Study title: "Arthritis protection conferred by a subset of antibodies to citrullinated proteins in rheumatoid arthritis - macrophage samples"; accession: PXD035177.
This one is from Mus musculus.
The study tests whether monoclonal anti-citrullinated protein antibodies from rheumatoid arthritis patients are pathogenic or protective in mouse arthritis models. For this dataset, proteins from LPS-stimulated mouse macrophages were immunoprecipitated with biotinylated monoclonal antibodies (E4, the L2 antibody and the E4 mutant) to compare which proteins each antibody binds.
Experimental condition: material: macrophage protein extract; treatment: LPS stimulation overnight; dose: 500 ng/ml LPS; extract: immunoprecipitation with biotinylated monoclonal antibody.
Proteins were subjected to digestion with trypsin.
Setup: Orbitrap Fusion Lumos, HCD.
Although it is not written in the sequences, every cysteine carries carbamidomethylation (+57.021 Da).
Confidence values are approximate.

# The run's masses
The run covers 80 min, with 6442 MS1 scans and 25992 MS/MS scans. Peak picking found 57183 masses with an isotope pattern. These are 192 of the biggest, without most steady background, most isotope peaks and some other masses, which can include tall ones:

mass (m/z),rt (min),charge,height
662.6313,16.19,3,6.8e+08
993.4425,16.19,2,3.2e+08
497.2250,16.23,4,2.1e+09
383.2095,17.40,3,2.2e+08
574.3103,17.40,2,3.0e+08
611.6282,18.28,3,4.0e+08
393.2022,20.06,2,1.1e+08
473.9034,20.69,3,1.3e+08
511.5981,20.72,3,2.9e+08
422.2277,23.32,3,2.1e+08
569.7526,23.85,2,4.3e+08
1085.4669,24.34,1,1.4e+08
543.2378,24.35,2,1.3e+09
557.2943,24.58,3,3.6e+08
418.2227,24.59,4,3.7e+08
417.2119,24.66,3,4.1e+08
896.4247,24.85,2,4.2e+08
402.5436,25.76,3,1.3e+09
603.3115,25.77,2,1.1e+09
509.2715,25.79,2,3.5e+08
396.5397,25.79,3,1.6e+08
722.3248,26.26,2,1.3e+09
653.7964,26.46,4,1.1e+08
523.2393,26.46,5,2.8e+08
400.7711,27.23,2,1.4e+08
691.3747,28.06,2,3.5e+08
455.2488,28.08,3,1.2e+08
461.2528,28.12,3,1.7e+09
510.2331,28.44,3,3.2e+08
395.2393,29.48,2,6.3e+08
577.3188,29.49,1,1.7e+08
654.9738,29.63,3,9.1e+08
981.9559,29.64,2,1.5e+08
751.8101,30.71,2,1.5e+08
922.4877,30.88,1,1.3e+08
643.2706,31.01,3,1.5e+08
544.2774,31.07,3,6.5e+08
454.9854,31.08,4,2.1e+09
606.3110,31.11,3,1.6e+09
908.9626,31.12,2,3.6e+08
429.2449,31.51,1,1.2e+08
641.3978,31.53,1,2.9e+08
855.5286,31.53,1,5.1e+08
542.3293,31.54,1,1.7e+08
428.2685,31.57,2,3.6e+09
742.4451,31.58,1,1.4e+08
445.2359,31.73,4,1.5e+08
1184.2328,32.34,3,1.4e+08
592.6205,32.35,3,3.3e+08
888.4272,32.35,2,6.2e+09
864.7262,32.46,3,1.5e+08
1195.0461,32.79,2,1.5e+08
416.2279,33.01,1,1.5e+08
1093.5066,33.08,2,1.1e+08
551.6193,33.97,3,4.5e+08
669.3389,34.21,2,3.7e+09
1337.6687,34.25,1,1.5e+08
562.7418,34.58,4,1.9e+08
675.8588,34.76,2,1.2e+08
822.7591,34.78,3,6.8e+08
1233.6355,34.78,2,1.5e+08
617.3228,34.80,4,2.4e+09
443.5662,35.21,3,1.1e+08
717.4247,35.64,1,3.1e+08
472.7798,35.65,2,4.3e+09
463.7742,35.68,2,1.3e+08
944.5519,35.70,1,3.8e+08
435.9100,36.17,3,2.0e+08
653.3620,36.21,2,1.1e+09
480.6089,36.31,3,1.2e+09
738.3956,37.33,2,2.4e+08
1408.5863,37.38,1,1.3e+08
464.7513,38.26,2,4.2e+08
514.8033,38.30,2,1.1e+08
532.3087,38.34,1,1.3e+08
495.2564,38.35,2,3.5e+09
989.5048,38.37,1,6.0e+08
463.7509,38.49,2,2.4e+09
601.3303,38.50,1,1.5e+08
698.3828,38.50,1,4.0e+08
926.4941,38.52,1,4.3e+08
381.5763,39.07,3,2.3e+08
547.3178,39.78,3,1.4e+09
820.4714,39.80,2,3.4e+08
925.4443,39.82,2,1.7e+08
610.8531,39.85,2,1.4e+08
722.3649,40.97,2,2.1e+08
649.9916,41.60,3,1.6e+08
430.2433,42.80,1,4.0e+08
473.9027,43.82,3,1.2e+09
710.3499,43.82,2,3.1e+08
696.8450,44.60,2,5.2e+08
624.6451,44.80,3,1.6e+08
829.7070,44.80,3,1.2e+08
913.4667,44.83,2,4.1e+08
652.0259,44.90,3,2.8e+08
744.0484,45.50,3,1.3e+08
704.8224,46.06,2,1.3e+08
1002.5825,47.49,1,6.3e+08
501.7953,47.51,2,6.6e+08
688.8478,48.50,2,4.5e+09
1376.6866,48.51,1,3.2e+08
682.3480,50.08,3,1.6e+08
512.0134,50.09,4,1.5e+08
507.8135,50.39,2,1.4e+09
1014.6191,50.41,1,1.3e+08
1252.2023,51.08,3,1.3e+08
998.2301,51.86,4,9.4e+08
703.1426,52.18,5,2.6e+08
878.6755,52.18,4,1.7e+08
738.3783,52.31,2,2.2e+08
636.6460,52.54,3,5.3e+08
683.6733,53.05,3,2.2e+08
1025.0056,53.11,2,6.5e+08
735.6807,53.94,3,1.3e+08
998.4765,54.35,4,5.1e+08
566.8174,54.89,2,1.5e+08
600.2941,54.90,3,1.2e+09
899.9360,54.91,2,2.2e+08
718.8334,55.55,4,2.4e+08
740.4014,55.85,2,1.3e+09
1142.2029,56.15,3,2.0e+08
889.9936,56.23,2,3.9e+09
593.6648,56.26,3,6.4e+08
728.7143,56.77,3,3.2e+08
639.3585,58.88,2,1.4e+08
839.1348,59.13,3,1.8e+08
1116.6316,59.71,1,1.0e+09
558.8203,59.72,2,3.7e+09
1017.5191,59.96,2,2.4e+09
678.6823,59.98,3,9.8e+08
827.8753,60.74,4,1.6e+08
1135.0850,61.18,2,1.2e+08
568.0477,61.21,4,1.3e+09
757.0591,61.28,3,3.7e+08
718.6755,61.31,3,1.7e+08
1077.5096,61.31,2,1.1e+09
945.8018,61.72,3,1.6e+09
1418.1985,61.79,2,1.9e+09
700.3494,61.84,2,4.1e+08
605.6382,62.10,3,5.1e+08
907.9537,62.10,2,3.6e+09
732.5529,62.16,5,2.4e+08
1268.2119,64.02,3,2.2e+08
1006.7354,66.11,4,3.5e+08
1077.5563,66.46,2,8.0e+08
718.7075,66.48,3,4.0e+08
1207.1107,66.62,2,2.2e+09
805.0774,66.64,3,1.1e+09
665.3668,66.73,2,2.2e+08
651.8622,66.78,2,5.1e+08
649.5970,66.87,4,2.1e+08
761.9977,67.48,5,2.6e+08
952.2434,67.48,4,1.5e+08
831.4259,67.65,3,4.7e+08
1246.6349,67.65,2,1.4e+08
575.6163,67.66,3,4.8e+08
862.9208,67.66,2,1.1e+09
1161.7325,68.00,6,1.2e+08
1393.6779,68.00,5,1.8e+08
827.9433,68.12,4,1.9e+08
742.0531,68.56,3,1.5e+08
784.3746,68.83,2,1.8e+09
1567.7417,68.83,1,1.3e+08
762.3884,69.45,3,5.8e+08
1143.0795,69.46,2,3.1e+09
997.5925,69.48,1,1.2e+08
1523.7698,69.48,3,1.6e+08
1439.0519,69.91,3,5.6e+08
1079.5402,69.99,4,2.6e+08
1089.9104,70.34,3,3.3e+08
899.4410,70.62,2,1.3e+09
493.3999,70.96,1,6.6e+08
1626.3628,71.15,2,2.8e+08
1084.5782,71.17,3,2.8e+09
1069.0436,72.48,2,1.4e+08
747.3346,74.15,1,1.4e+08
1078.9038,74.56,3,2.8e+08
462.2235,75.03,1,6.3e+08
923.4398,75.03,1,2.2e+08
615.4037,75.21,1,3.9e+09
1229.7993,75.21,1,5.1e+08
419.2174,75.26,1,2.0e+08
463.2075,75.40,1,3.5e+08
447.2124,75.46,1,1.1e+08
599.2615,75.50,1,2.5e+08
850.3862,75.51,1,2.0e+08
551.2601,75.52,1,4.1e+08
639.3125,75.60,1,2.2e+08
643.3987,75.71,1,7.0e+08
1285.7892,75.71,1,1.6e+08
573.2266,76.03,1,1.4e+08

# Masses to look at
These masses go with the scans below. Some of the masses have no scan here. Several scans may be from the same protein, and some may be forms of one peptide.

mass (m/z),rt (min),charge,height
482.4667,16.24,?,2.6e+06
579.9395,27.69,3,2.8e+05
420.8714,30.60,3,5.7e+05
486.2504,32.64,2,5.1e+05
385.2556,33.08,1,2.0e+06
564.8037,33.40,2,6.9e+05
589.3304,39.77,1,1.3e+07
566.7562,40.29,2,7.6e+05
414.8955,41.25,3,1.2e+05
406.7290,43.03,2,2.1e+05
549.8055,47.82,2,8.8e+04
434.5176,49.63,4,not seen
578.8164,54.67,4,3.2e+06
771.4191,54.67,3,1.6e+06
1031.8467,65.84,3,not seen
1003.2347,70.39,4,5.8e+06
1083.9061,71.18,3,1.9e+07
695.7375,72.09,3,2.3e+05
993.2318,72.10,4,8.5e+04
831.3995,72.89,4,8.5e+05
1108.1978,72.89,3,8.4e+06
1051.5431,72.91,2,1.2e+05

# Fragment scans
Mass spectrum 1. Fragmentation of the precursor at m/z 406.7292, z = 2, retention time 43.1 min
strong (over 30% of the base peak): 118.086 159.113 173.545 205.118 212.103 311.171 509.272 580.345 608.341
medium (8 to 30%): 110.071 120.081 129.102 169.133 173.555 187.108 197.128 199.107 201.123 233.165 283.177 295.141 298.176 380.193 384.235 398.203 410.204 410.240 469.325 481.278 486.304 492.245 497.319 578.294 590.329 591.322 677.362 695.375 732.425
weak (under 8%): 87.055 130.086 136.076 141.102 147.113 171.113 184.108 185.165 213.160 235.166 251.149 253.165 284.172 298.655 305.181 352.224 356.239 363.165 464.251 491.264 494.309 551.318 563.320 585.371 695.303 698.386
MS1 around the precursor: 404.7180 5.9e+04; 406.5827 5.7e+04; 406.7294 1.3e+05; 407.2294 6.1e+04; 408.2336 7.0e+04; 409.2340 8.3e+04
Fragment matches: {"118.086": "y(1) +V", "205.118": "y(2) +S", "197.128": "b(2) +VP", "298.176": "b(3) +T", "509.272": "b(5) +PN", "608.341": "b(6) +V", "695.375": "b(7) +S", "187.108": "y(2)-H2O", "491.264": "b(5)-H2O", "492.245": "b(5)-NH3", "590.329": "b(6)-H2O", "677.362": "b(7)-H2O", "169.133": "a(2)", "481.278": "a(5)", "580.345": "a(6)", "311.171": "internal-PNV", "398.203": "internal-PNVS", "410.204": "internal-PTPN", "87.055": "imm. N"}
Putative peptide: VPTPNVSV
P(correct): 0.95

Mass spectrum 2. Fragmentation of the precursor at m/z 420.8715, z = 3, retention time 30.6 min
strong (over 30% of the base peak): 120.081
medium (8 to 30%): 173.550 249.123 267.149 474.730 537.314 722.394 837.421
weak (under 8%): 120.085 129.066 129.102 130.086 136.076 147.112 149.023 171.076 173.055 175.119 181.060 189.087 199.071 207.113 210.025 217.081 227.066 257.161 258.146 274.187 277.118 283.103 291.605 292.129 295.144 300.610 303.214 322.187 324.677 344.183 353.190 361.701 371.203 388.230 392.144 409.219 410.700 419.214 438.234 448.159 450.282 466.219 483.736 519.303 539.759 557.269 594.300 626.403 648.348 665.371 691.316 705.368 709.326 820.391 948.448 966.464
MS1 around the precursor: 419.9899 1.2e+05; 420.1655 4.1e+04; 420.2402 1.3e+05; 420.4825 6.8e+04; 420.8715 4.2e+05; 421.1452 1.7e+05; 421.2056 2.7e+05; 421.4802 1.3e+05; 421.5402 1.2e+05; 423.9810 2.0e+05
Fragment matches: {"147.112": "y(1) +K", "303.214": "y(2) +R", "450.282": "y(3) +F", "537.314": "y(4) +S", "665.371": "y(5) +Q", "722.394": "y(6) +G", "361.701": "y(6)++", "837.421": "y(7) +D", "419.214": "y(7)++", "966.464": "y(8) +E", "483.736": "y(8)++", "557.269": "y(9)++ +F", "295.144": "b(2) +FF", "129.102": "y(1)-H2O", "130.086": "y(1)-NH3", "519.303": "y(4)-H2O", "648.348": "y(5)-NH3", "324.677": "y(5)-NH3++", "705.368": "y(6)-NH3", "353.190": "y(6)-NH3++", "820.391": "y(7)-NH3", "410.700": "y(7)-NH3++", "948.448": "y(8)-H2O", "474.730": "y(8)-H2O++", "267.149": "a(2)", "173.055": "internal-DG", "249.123": "internal-FE-CO", "277.118": "internal-FE", "392.144": "internal-FED", "120.081": "imm. F"}
Putative peptide: FFEDGQSFRK
P(correct): 0.99

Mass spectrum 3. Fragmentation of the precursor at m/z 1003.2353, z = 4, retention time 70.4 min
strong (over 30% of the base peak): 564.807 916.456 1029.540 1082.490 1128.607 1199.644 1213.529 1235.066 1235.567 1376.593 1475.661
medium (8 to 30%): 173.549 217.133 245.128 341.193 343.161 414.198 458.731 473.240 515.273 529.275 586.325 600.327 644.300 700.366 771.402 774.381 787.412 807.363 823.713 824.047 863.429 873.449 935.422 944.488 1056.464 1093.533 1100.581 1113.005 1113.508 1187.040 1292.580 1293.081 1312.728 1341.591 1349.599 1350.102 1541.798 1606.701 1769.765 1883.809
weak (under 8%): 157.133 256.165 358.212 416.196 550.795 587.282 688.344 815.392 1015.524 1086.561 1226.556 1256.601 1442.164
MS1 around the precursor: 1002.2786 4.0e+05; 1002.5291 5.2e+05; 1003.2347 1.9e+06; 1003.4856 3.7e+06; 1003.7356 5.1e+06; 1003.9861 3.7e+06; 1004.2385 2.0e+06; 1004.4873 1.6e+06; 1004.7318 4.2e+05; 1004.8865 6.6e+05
Fragment matches: {"341.193": "y(3) +HGK", "529.275": "y(5) +ST", "644.300": "y(6) +D", "807.363": "y(7) +Y", "935.422": "y(8) +Q", "1082.490": "y(9) +F", "1213.529": "y(10) +M", "1376.593": "y(11) +Y", "1475.661": "y(12) +V", "1606.701": "y(13) +M", "1769.765": "y(14) +Y", "1883.809": "y(15) +N", "1056.464": "y(17)++ +DL", "1113.005": "y(18)++ +I", "1235.066": "y(20)++ +PF", "823.713": "y(20)+++", "1292.580": "y(21)++ +D", "1349.599": "y(22)++ +N", "256.165": "b(3) +AAI", "416.196": "b(4) +C", "688.344": "b(7) +SGK", "787.412": "b(8) +V", "916.456": "b(9) +E", "458.731": "b(9)++", "1029.540": "b(10) +I", "515.273": "b(10)++", "1128.607": "b(11) +V", "564.807": "b(11)++", "1199.644": "b(12) +A", "600.327": "b(12)++", "1312.728": "b(13) +I", "1541.798": "b(15) +ND", "771.402": "b(15)++", "1226.556": "y(20)-NH3++", "217.133": "internal-PF-CO", "245.128": "internal-PF", "343.161": "internal-IND", "358.212": "internal-PFI", "414.198": "internal-AIND", "473.240": "internal-DPFI", "586.325": "internal-PFIDL", "700.366": "internal-PFIDLN", "824.047": "y(20)+++ iso1", "1113.508": "y(18)++ iso1", "1235.567": "y(20)++ iso1", "1293.081": "y(21)++ iso1", "1350.102": "y(22)++ iso1"}
Putative peptide: AAICSGKVEIVAINDPFIDLNYMVYMFQYDSTHGK
P(correct): 0.99

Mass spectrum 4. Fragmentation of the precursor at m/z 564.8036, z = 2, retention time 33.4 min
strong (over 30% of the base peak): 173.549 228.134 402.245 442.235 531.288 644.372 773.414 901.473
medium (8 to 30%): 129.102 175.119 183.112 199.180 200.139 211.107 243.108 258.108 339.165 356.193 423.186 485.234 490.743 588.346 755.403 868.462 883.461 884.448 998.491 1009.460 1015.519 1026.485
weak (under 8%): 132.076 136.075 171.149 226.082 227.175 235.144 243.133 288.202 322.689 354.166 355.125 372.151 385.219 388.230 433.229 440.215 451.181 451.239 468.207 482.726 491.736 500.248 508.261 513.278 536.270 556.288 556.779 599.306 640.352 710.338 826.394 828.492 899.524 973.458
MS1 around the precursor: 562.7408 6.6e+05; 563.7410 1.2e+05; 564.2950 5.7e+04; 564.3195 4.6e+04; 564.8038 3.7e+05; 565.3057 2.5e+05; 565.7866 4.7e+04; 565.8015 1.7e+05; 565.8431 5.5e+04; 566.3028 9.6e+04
Fragment matches: {"175.119": "y(1) +R", "288.202": "y(2) +L", "402.245": "y(3) +N", "531.288": "y(4) +E", "644.372": "y(5) +L", "322.689": "y(5)++", "773.414": "y(6) +E", "901.473": "y(7) +Q", "451.239": "y(7)++", "1015.519": "y(8) +N", "508.261": "y(8)++", "228.134": "b(2) +LN", "356.193": "b(3) +Q", "485.234": "b(4) +E", "385.219": "y(3)-NH3", "513.278": "y(4)-H2O", "755.403": "y(6)-H2O", "883.461": "y(7)-H2O", "884.448": "y(7)-NH3", "442.235": "y(7)-H2O++", "998.491": "y(8)-NH3", "211.107": "b(2)-NH3", "339.165": "b(3)-NH3", "468.207": "b(4)-NH3", "710.338": "b(6)-NH3", "200.139": "a(2)", "556.288": "precursor-NH3++", "243.108": "internal-NQ", "243.133": "internal-EL", "258.108": "internal-QE", "372.151": "internal-NQE"}
Putative peptide: LNQELENLR
P(correct): 0.99

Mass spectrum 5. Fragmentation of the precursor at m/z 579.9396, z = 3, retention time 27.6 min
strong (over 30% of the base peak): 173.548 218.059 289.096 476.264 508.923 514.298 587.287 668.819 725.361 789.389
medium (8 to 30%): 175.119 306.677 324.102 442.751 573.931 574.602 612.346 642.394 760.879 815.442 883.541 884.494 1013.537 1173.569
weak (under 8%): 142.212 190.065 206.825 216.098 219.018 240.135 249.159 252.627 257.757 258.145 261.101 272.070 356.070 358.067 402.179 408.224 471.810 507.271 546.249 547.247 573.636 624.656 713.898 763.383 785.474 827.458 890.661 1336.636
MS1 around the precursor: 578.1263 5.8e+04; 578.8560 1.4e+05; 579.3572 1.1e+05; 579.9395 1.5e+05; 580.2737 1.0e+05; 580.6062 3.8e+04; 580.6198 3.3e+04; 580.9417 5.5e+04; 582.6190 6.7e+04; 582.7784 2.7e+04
Fragment matches: {"175.119": "y(1) +R", "514.298": "y(4) +PLE", "642.394": "y(5) +K", "884.494": "y(8) +GGQ", "442.751": "y(8)++", "1013.537": "y(9) +E", "507.271": "y(9)++", "1173.569": "y(10) +C", "587.287": "y(10)++", "1336.636": "y(11) +Y", "668.819": "y(11)++", "725.361": "y(12)++ +L", "760.879": "y(13)++ +A", "789.389": "y(14)++ +G", "218.059": "b(2) +CG", "289.096": "b(3) +A", "402.179": "b(4) +L", "190.065": "a(2)", "261.101": "a(3)", "573.931": "precursor-H2O+++", "324.102": "internal-YC"}
Putative peptide: CGALYCEGGQKPLER
P(correct): 0.99

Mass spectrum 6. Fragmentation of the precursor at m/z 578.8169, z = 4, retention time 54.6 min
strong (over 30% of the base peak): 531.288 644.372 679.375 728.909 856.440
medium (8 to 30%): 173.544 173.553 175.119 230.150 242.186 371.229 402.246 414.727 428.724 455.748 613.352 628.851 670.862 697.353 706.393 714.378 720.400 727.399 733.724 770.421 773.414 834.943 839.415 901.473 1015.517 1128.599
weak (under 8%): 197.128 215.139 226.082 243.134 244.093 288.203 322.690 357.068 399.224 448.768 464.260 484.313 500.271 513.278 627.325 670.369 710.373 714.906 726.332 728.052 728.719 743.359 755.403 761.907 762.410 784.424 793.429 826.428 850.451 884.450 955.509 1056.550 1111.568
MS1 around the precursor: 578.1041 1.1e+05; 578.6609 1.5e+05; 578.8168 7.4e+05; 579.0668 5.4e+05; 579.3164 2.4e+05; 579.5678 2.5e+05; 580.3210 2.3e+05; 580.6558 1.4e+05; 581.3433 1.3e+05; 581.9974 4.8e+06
Against scan 4, the neutral mass is about 1183.65 Da heavier. The peaks in common include scan 4's y(2), y(3), y(4), y(5), y(5)++, y(6), y(7) and y(8).
Fragment matches: {"175.119": "y(1) +R", "288.203": "y(2) +L", "402.246": "y(3) +N", "531.288": "y(4) +E", "644.372": "y(5) +L", "322.690": "y(5)++", "773.414": "y(6) +E", "901.473": "y(7) +Q", "1015.517": "y(8) +N", "1128.599": "y(9) +L", "628.851": "y(10)++ +K", "679.375": "y(11)++ +T", "728.909": "y(12)++ +V", "793.429": "y(13)++ +E", "850.451": "y(14)++ +N", "733.724": "y(18)+++", "242.186": "b(2) +IK", "371.229": "b(3) +E", "484.313": "b(4) +L", "613.352": "b(5) +E", "727.399": "b(6) +N", "856.440": "b(7) +E", "428.724": "b(7)++", "955.509": "b(8) +V", "1056.550": "b(9) +T", "706.393": "b(12)++ +KLN", "770.421": "b(13)++ +Q", "834.943": "b(14)++ +E", "513.278": "y(4)-H2O", "755.403": "y(6)-H2O", "884.450": "y(7)-NH3", "1111.568": "y(9)-NH3", "670.369": "y(11)-H2O++", "670.862": "y(11)-NH3++", "720.400": "y(12)-NH3++", "784.424": "y(13)-H2O++", "710.373": "b(6)-NH3", "839.415": "b(7)-NH3", "761.907": "b(13)-NH3++", "826.428": "b(14)-NH3++", "215.139": "internal-EL-CO", "226.082": "internal-EN-H2O", "230.150": "internal-TK", "243.134": "internal-EL", "244.093": "internal-EN", "500.271": "internal-KELE", "762.410": "b(13)-NH3++ iso1"}
Putative peptide: IKELENEVTKLNQELENLR
P(correct): 0.99

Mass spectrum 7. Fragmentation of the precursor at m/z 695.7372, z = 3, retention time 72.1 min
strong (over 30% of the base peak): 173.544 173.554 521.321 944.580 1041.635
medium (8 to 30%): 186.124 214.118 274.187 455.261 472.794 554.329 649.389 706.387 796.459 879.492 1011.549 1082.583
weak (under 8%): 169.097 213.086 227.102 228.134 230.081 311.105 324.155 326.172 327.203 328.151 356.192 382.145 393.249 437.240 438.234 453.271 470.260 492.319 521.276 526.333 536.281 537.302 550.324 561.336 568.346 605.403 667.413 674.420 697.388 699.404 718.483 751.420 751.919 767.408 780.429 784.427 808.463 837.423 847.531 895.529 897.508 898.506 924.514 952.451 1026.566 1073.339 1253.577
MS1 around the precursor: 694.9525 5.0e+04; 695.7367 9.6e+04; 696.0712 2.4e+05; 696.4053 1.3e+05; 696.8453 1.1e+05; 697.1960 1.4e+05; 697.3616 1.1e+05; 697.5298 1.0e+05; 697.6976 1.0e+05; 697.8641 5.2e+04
Fragment matches: {"393.249": "y(3) +FVK", "492.319": "y(4) +V", "605.403": "y(5) +L", "718.483": "y(6) +I", "847.531": "y(7) +E", "944.580": "y(8) +P", "472.794": "y(8)++", "1041.635": "y(9) +P", "521.321": "y(9)++", "214.118": "b(2) +VN", "327.203": "b(3) +I", "455.261": "b(4) +Q", "554.329": "b(5) +V", "667.413": "b(6) +L", "796.459": "b(7) +E", "897.508": "b(8) +T", "438.234": "b(4)-NH3", "537.302": "b(5)-NH3", "879.492": "b(8)-H2O", "1026.566": "b(9)-H2O", "186.124": "a(2)", "526.333": "a(5)", "227.102": "internal-PE", "228.134": "internal-NI", "324.155": "internal-PPE", "356.192": "internal-NIQ", "437.240": "internal-PPEI", "453.271": "internal-PEIL", "470.260": "internal-QVLE", "550.324": "internal-PPEIL", "649.389": "internal-PPEILV", "699.404": "internal-PEILVF", "898.506": "b(8) iso1"}
Putative peptide: VNIQVLETFPPEILVFVK
P(correct): 0.99

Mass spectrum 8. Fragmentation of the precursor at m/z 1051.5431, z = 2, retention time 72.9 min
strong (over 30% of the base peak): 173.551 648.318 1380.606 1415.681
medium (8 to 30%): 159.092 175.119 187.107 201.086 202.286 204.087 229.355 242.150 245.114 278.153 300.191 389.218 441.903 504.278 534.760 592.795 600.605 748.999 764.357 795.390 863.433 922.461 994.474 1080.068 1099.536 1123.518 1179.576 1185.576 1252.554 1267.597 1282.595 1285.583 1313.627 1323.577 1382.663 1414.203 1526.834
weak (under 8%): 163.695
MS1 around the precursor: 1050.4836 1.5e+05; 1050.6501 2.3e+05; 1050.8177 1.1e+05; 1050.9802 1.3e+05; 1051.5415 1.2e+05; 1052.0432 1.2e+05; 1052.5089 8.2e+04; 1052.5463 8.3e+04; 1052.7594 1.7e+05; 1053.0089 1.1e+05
Fragment matches: {"278.153": "y(2) +MK", "648.318": "y(5) +PSW", "795.390": "y(6) +F", "187.107": "b(2) +SV", "300.191": "b(3) +L", "159.092": "imm. W"}
Putative peptide: SVLFQIFSQGLSFPSWMK
P(correct): 0.90

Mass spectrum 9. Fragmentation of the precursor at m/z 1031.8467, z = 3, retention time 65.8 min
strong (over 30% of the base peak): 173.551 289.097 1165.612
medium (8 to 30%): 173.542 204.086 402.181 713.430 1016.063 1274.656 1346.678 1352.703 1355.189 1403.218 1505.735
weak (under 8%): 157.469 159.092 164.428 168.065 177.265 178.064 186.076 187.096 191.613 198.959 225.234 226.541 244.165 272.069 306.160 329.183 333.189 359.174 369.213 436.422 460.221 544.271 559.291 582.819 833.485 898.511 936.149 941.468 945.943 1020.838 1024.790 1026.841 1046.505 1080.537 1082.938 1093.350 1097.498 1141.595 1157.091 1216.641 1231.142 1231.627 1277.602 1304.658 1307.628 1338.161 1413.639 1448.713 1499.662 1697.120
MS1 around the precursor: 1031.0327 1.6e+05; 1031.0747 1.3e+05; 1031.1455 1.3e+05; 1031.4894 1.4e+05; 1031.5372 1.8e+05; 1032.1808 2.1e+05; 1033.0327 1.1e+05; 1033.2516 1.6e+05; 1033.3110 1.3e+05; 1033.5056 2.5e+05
Fragment matches: {"333.189": "y(3) +ASR", "1352.703": "y(11)", "1016.063": "y(17)++", "1165.612": "y(20)++ +PSD", "1231.142": "y(21)++ +M", "1274.656": "y(22)++ +S", "1346.678": "y(24)++ +GS", "1403.218": "y(25)++ +I", "289.097": "b(2) +CQ", "402.181": "b(3) +I", "1157.091": "y(20)-NH3++", "1338.161": "y(24)-NH3++", "272.069": "b(2)-NH3", "159.092": "imm. W"}
Putative peptide: CQIGSSMPSDPVQLQIHNDWLLLQASR
P(correct): 0.90

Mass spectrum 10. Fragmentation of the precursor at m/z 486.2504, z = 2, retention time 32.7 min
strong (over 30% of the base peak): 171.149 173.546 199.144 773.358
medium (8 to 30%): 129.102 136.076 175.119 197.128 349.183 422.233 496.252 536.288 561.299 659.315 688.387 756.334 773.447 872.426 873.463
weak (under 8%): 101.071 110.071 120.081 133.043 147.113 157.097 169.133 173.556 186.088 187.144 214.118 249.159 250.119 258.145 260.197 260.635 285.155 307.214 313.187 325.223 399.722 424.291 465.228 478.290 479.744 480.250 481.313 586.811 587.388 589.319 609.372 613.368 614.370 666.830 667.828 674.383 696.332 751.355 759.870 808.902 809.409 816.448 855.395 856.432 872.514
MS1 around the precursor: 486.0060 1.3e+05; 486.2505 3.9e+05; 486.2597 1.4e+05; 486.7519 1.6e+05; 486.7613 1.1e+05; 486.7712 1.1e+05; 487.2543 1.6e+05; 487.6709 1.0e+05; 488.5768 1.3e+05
Fragment matches: {"175.119": "y(1) +R", "349.183": "y(3) +SS", "496.252": "y(4) +F", "659.315": "y(5) +Y", "773.358": "y(6) +N", "872.426": "y(7) +V", "199.144": "b(2) +VV", "313.187": "b(3) +N", "756.334": "y(6)-NH3", "855.395": "y(7)-NH3", "171.149": "a(2)", "214.118": "internal-VN", "120.081": "imm. F", "136.076": "imm. Y"}
Putative peptide: VVNYFSSR
P(correct): 0.99
Likely also present: VVVLGSGGVGK (2+), giving y(1) 147.113, y(7) 561.299, y(8) 674.383, y(9) 773.447, y(10) 872.514

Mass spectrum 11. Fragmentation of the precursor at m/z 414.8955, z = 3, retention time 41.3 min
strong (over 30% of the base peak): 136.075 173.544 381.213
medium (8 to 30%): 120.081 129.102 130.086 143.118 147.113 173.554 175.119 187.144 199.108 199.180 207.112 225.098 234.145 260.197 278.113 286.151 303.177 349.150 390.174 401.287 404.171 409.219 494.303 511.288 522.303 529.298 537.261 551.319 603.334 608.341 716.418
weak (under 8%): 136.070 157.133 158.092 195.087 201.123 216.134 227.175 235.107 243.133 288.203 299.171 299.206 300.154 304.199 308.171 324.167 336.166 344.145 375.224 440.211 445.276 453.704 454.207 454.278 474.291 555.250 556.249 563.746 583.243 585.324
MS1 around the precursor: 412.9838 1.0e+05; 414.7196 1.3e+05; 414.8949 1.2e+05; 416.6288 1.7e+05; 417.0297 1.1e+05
Fragment matches: {"147.113": "y(1) +K", "234.145": "y(2) +S", "381.213": "y(3) +F", "551.319": "y(5) +GI", "529.298": "b(5)", "129.102": "y(1)-H2O", "130.086": "y(1)-NH3", "216.134": "y(2)-H2O", "511.288": "b(5)-H2O", "409.219": "precursor-NH3+++", "300.154": "internal-LAD", "120.081": "imm. F", "136.075": "imm. Y"}
Putative peptide: KTLADYGIFSK
P(correct): 0.99

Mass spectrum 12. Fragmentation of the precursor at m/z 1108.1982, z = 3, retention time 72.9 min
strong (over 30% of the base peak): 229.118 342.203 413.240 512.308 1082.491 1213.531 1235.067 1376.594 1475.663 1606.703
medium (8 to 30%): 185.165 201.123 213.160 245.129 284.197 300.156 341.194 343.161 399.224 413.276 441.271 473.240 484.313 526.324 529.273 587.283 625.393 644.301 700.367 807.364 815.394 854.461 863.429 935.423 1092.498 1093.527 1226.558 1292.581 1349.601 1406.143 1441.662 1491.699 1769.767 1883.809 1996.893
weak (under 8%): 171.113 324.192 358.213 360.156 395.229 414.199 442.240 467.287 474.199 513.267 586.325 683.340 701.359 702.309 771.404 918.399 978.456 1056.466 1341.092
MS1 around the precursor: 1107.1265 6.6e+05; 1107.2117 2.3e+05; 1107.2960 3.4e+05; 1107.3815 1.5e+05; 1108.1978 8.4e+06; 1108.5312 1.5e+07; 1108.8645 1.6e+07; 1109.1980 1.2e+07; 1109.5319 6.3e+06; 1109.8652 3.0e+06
Compared with scan 3, this peptide measures about 687.34 Da lighter. Shared peaks include that scan's y(12), y(13), y(14), y(15), y(17)++, y(20)++, y(21)++ and y(22)++. Moved by the same mass: scan 3's b(9) to 229.118 (b(2) here), b(10) to 342.203 (b(3) here), b(11) to 441.271 (b(4) here), b(12) to 512.308 (b(5) here), b(13) to 625.393 (b(6) here).
Fragment matches: {"341.194": "y(3) +HGK", "442.240": "y(4) +T", "529.273": "y(5) +S", "644.301": "y(6) +D", "807.364": "y(7) +Y", "935.423": "y(8) +Q", "1082.491": "y(9) +F", "1213.531": "y(10) +M", "1376.594": "y(11) +Y", "1475.663": "y(12) +V", "1606.703": "y(13) +M", "1769.767": "y(14) +Y", "1883.809": "y(15) +N", "1996.893": "y(16) +L", "1056.466": "y(17)++ +D", "1235.067": "y(20)++ +PFI", "1292.581": "y(21)++ +D", "1349.601": "y(22)++ +N", "1406.143": "y(23)++ +I", "1441.662": "y(24)++ +A", "229.118": "b(2) +VE", "342.203": "b(3) +I", "441.271": "b(4) +V", "512.308": "b(5) +A", "625.393": "b(6) +I", "854.461": "b(8) +ND", "918.399": "y(8)-NH3", "1226.558": "y(20)-NH3++", "1341.092": "y(22)-NH3++", "324.192": "b(3)-H2O", "201.123": "a(2)", "413.276": "a(4)", "484.313": "a(5)", "171.113": "internal-VA", "185.165": "internal-IV-CO", "213.160": "internal-IV", "245.129": "internal-PF", "284.197": "internal-IVA", "343.161": "internal-IND", "358.213": "internal-PFI", "360.156": "internal-DPF", "413.240": "internal-EIVA", "414.199": "internal-AIND", "473.240": "internal-DPFI", "474.199": "internal-NDPF", "586.325": "internal-PFIDL", "700.367": "internal-PFIDLN"}
Putative peptide: VEIVAINDPFIDLNYMVYMFQYDSTHGK
P(correct): 0.99

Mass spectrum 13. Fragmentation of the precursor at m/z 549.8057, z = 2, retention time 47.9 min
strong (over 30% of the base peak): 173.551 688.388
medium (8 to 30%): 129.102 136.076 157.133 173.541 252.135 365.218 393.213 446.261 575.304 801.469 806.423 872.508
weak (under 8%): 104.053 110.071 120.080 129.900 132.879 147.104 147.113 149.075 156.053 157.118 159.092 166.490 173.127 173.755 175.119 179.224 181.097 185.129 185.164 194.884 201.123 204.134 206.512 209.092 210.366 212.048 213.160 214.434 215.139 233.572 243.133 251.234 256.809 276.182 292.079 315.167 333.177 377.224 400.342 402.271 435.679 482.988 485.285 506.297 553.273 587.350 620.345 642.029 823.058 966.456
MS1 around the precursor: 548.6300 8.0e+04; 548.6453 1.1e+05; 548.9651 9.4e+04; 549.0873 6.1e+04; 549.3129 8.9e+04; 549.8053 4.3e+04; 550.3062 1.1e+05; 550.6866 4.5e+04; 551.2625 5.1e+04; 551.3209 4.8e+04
Fragment matches: {"147.113": "y(1) +K", "204.134": "y(2) +G", "333.177": "y(3) +E", "446.261": "y(4) +L", "575.304": "y(5) +E", "688.388": "y(6) +L", "801.469": "y(7) +L", "872.508": "y(8) +A", "485.285": "y(9)++ +P", "129.102": "y(1)-H2O", "315.167": "y(3)-H2O", "209.092": "b(2)-H2O", "393.213": "b(4)-H2O", "506.297": "b(5)-H2O"}
Putative peptide: EPALLELEGK
P(correct): 0.99

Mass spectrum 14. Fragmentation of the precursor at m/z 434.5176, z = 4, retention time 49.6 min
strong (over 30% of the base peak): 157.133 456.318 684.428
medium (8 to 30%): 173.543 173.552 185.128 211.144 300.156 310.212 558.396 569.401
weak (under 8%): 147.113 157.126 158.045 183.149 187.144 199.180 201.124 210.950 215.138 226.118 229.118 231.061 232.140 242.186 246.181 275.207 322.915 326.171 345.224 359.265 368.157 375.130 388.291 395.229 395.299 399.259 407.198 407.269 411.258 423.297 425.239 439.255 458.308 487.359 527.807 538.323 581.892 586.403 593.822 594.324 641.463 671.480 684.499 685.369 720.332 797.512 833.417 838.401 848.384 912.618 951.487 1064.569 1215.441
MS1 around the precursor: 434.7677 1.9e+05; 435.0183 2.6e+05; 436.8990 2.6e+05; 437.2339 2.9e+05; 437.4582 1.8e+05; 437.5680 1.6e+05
Fragment matches: {"147.113": "y(1) +K", "275.207": "y(2) +K", "388.291": "y(3) +L", "487.359": "y(4) +V", "558.396": "y(5) +A", "671.480": "y(6) +L", "912.618": "y(9) +GAL", "581.892": "y(11)++ +HL", "215.138": "b(2) +LT", "951.487": "b(9)", "1064.569": "b(10) +L", "326.171": "b(3)-NH3", "187.144": "a(2)"}
Putative peptide: LTQTEHLGALLAVLKK
P(correct): 0.90
Likely also present: ALDIPLVK (2+), giving b(2) 185.128, y(2) 246.181, b(3) 300.156, y(3) 359.265, y(4) 456.318, y(5) 569.401, y(6) 684.428, y(7) 797.512

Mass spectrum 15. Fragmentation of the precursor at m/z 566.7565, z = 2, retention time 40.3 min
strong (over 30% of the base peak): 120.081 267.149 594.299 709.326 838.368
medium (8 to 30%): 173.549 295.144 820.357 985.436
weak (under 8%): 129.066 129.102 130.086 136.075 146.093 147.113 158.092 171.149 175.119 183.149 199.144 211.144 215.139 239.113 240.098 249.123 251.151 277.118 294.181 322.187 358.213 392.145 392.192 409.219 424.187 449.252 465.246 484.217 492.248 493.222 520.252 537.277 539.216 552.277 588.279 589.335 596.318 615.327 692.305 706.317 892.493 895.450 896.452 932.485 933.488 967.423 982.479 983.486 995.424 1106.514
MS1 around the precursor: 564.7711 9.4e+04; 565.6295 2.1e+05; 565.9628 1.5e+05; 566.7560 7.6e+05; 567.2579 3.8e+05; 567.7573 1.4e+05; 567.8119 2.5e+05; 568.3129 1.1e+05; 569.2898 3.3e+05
Relative to scan 2, this peptide measures about 128.09 Da lighter. The peaks in common include scan 2's b(2). Shifted by that mass: that scan's y(2) to 175.119 (y(1) here), y(3) to 322.187 (y(2) here), y(4) to 409.219 (y(3) here), y(5) to 537.277 (y(4) here), y(6) to 594.299 (y(5) here).
Fragment matches: {"175.119": "y(1) +R", "322.187": "y(2) +F", "409.219": "y(3) +S", "537.277": "y(4) +Q", "594.299": "y(5) +G", "709.326": "y(6) +D", "838.368": "y(7) +E", "985.436": "y(8) +F", "493.222": "y(8)++", "295.144": "b(2) +FF", "424.187": "b(3) +E", "539.216": "b(4) +D", "158.092": "y(1)-NH3", "392.192": "y(3)-NH3", "520.252": "y(4)-NH3", "692.305": "y(6)-NH3", "820.357": "y(7)-H2O", "967.423": "y(8)-H2O", "484.217": "y(8)-H2O++", "267.149": "a(2)", "249.123": "internal-FE-CO", "277.118": "internal-FE", "392.145": "internal-FED", "120.081": "imm. F"}
Putative peptide: FFEDGQSFR
P(correct): 0.99

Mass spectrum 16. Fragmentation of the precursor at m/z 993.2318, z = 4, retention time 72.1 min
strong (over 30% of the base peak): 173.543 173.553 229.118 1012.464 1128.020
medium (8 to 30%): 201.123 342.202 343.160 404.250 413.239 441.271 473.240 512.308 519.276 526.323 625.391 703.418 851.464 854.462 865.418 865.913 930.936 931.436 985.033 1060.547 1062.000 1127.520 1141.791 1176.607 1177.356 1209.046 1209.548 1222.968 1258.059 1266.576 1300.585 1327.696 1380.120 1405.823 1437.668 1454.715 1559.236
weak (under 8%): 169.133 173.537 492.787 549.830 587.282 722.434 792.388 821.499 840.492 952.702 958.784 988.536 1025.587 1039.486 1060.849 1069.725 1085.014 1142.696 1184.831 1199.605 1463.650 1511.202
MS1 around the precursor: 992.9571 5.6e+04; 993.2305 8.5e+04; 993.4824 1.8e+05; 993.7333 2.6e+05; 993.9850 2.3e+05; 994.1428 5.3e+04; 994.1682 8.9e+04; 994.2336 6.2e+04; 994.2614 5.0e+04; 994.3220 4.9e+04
Relative to scan 12, this peptide measures about 647.33 Da heavier. Shared peaks include scan 12's b(2), b(3), b(4), b(5), b(6) and b(8). Shifted by that mass, divided by the ion's charge: that scan's y(3) to 988.536 (y(9) here), y(5) to 1176.607 (y(11) here), y(17)++ to 1380.120 (y(23)++ here).
Fragment matches: {"404.250": "y(4)", "519.276": "y(5) +N[+0.9840]", "851.464": "y(8) +GKF", "988.536": "y(9) +H", "1176.607": "y(11) +ST", "865.418": "y(15)++", "930.936": "y(16)++ +M", "1012.464": "y(17)++ +Y", "1062.000": "y(18)++ +V", "1127.520": "y(19)++ +M", "1209.046": "y(20)++ +Y", "1380.120": "y(23)++ +DLN", "1039.486": "y(26)+++ +PFI", "229.118": "b(2) +VE", "342.202": "b(3) +I", "441.271": "b(4) +V", "512.308": "b(5) +A", "625.391": "b(6) +I", "854.462": "b(8) +ND", "1437.668": "y(13)-NH3", "201.123": "a(2)", "343.160": "internal-IND", "413.239": "internal-EIVA", "473.240": "internal-DPFI", "865.913": "y(15)++ iso1", "931.436": "y(16)++ iso1", "1209.548": "y(20)++ iso1"}
Putative peptide: VEIVAINDPFIDLNYMVYMFQYDSTHGKFN[+0.9840]GTVK
P(correct): 0.98

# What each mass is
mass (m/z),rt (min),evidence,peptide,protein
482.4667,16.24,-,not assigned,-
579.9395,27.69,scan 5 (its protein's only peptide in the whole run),CGALYCEGGQKPLER,Adam8 (rests on one peptide)
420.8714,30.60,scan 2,FFEDGQSFRK,Adgre1
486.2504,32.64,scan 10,VVNYFSSR,Adgre1
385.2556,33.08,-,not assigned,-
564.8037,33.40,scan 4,LNQELENLR,Bst2
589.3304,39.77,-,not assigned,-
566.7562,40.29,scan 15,FFEDGQSFR,Adgre1
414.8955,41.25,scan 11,KTLADYGIFSK,Oasl2
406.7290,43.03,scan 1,VPTPNVSV,Gapdh (or a close relative)
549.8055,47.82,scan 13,EPALLELEGK,Cap1
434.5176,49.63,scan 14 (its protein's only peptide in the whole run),LTQTEHLGALLAVLKK,Heatr6 (rests on one peptide)
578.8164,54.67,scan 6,IKELENEVTKLNQELENLR,Bst2
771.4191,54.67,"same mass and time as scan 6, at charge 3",IKELENEVTKLNQELENLR,Bst2
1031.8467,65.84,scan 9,CQIGSSMPSDPVQLQIHNDWLLLQASR,Fcgr1
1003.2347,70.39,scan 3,AAICSGKVEIVAINDPFIDLNYMVYMFQYDSTHGK,Gapdh
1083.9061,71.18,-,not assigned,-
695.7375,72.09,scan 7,VNIQVLETFPPEILVFVK,Oasl2
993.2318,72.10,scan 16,VEIVAINDPFIDLNYMVYMFQYDSTHGKFN[+0.9840]GTVK,Gapdh
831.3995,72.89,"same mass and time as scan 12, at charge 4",VEIVAINDPFIDLNYMVYMFQYDSTHGK,Gapdh
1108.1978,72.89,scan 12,VEIVAINDPFIDLNYMVYMFQYDSTHGK,Gapdh
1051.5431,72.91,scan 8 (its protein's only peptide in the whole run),SVLFQIFSQGLSFPSWMK,Otulinl (rests on one peptide)

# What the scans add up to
- Scans 1, 3, 12 and 16: 4 peptides of Glyceraldehyde-3-phosphate dehydrogenase (Gapdh, P16858). These scans cover residues 19-59 and 233-240 of its 333 residues. 1 of the peptides could also come from a close relative.
- Scans 2, 10 and 15: 3 peptides of Adhesion G protein-coupled receptor E1 (Adgre1, Q61549). These scans cover residues 544-553 and 744-751 of its 931 residues.
- Scans 4 and 6: 2 peptides of Bone marrow stromal antigen 2 (Bst2, Q8R2Q8). These scans cover residues 121-139 of its 172 residues.
- Scans 7 and 11: 2 peptides of 2'-5'-oligoadenylate synthase-like protein 2 (Oasl2, Q9Z2F2). These scans cover residues 412-440 of its 508 residues.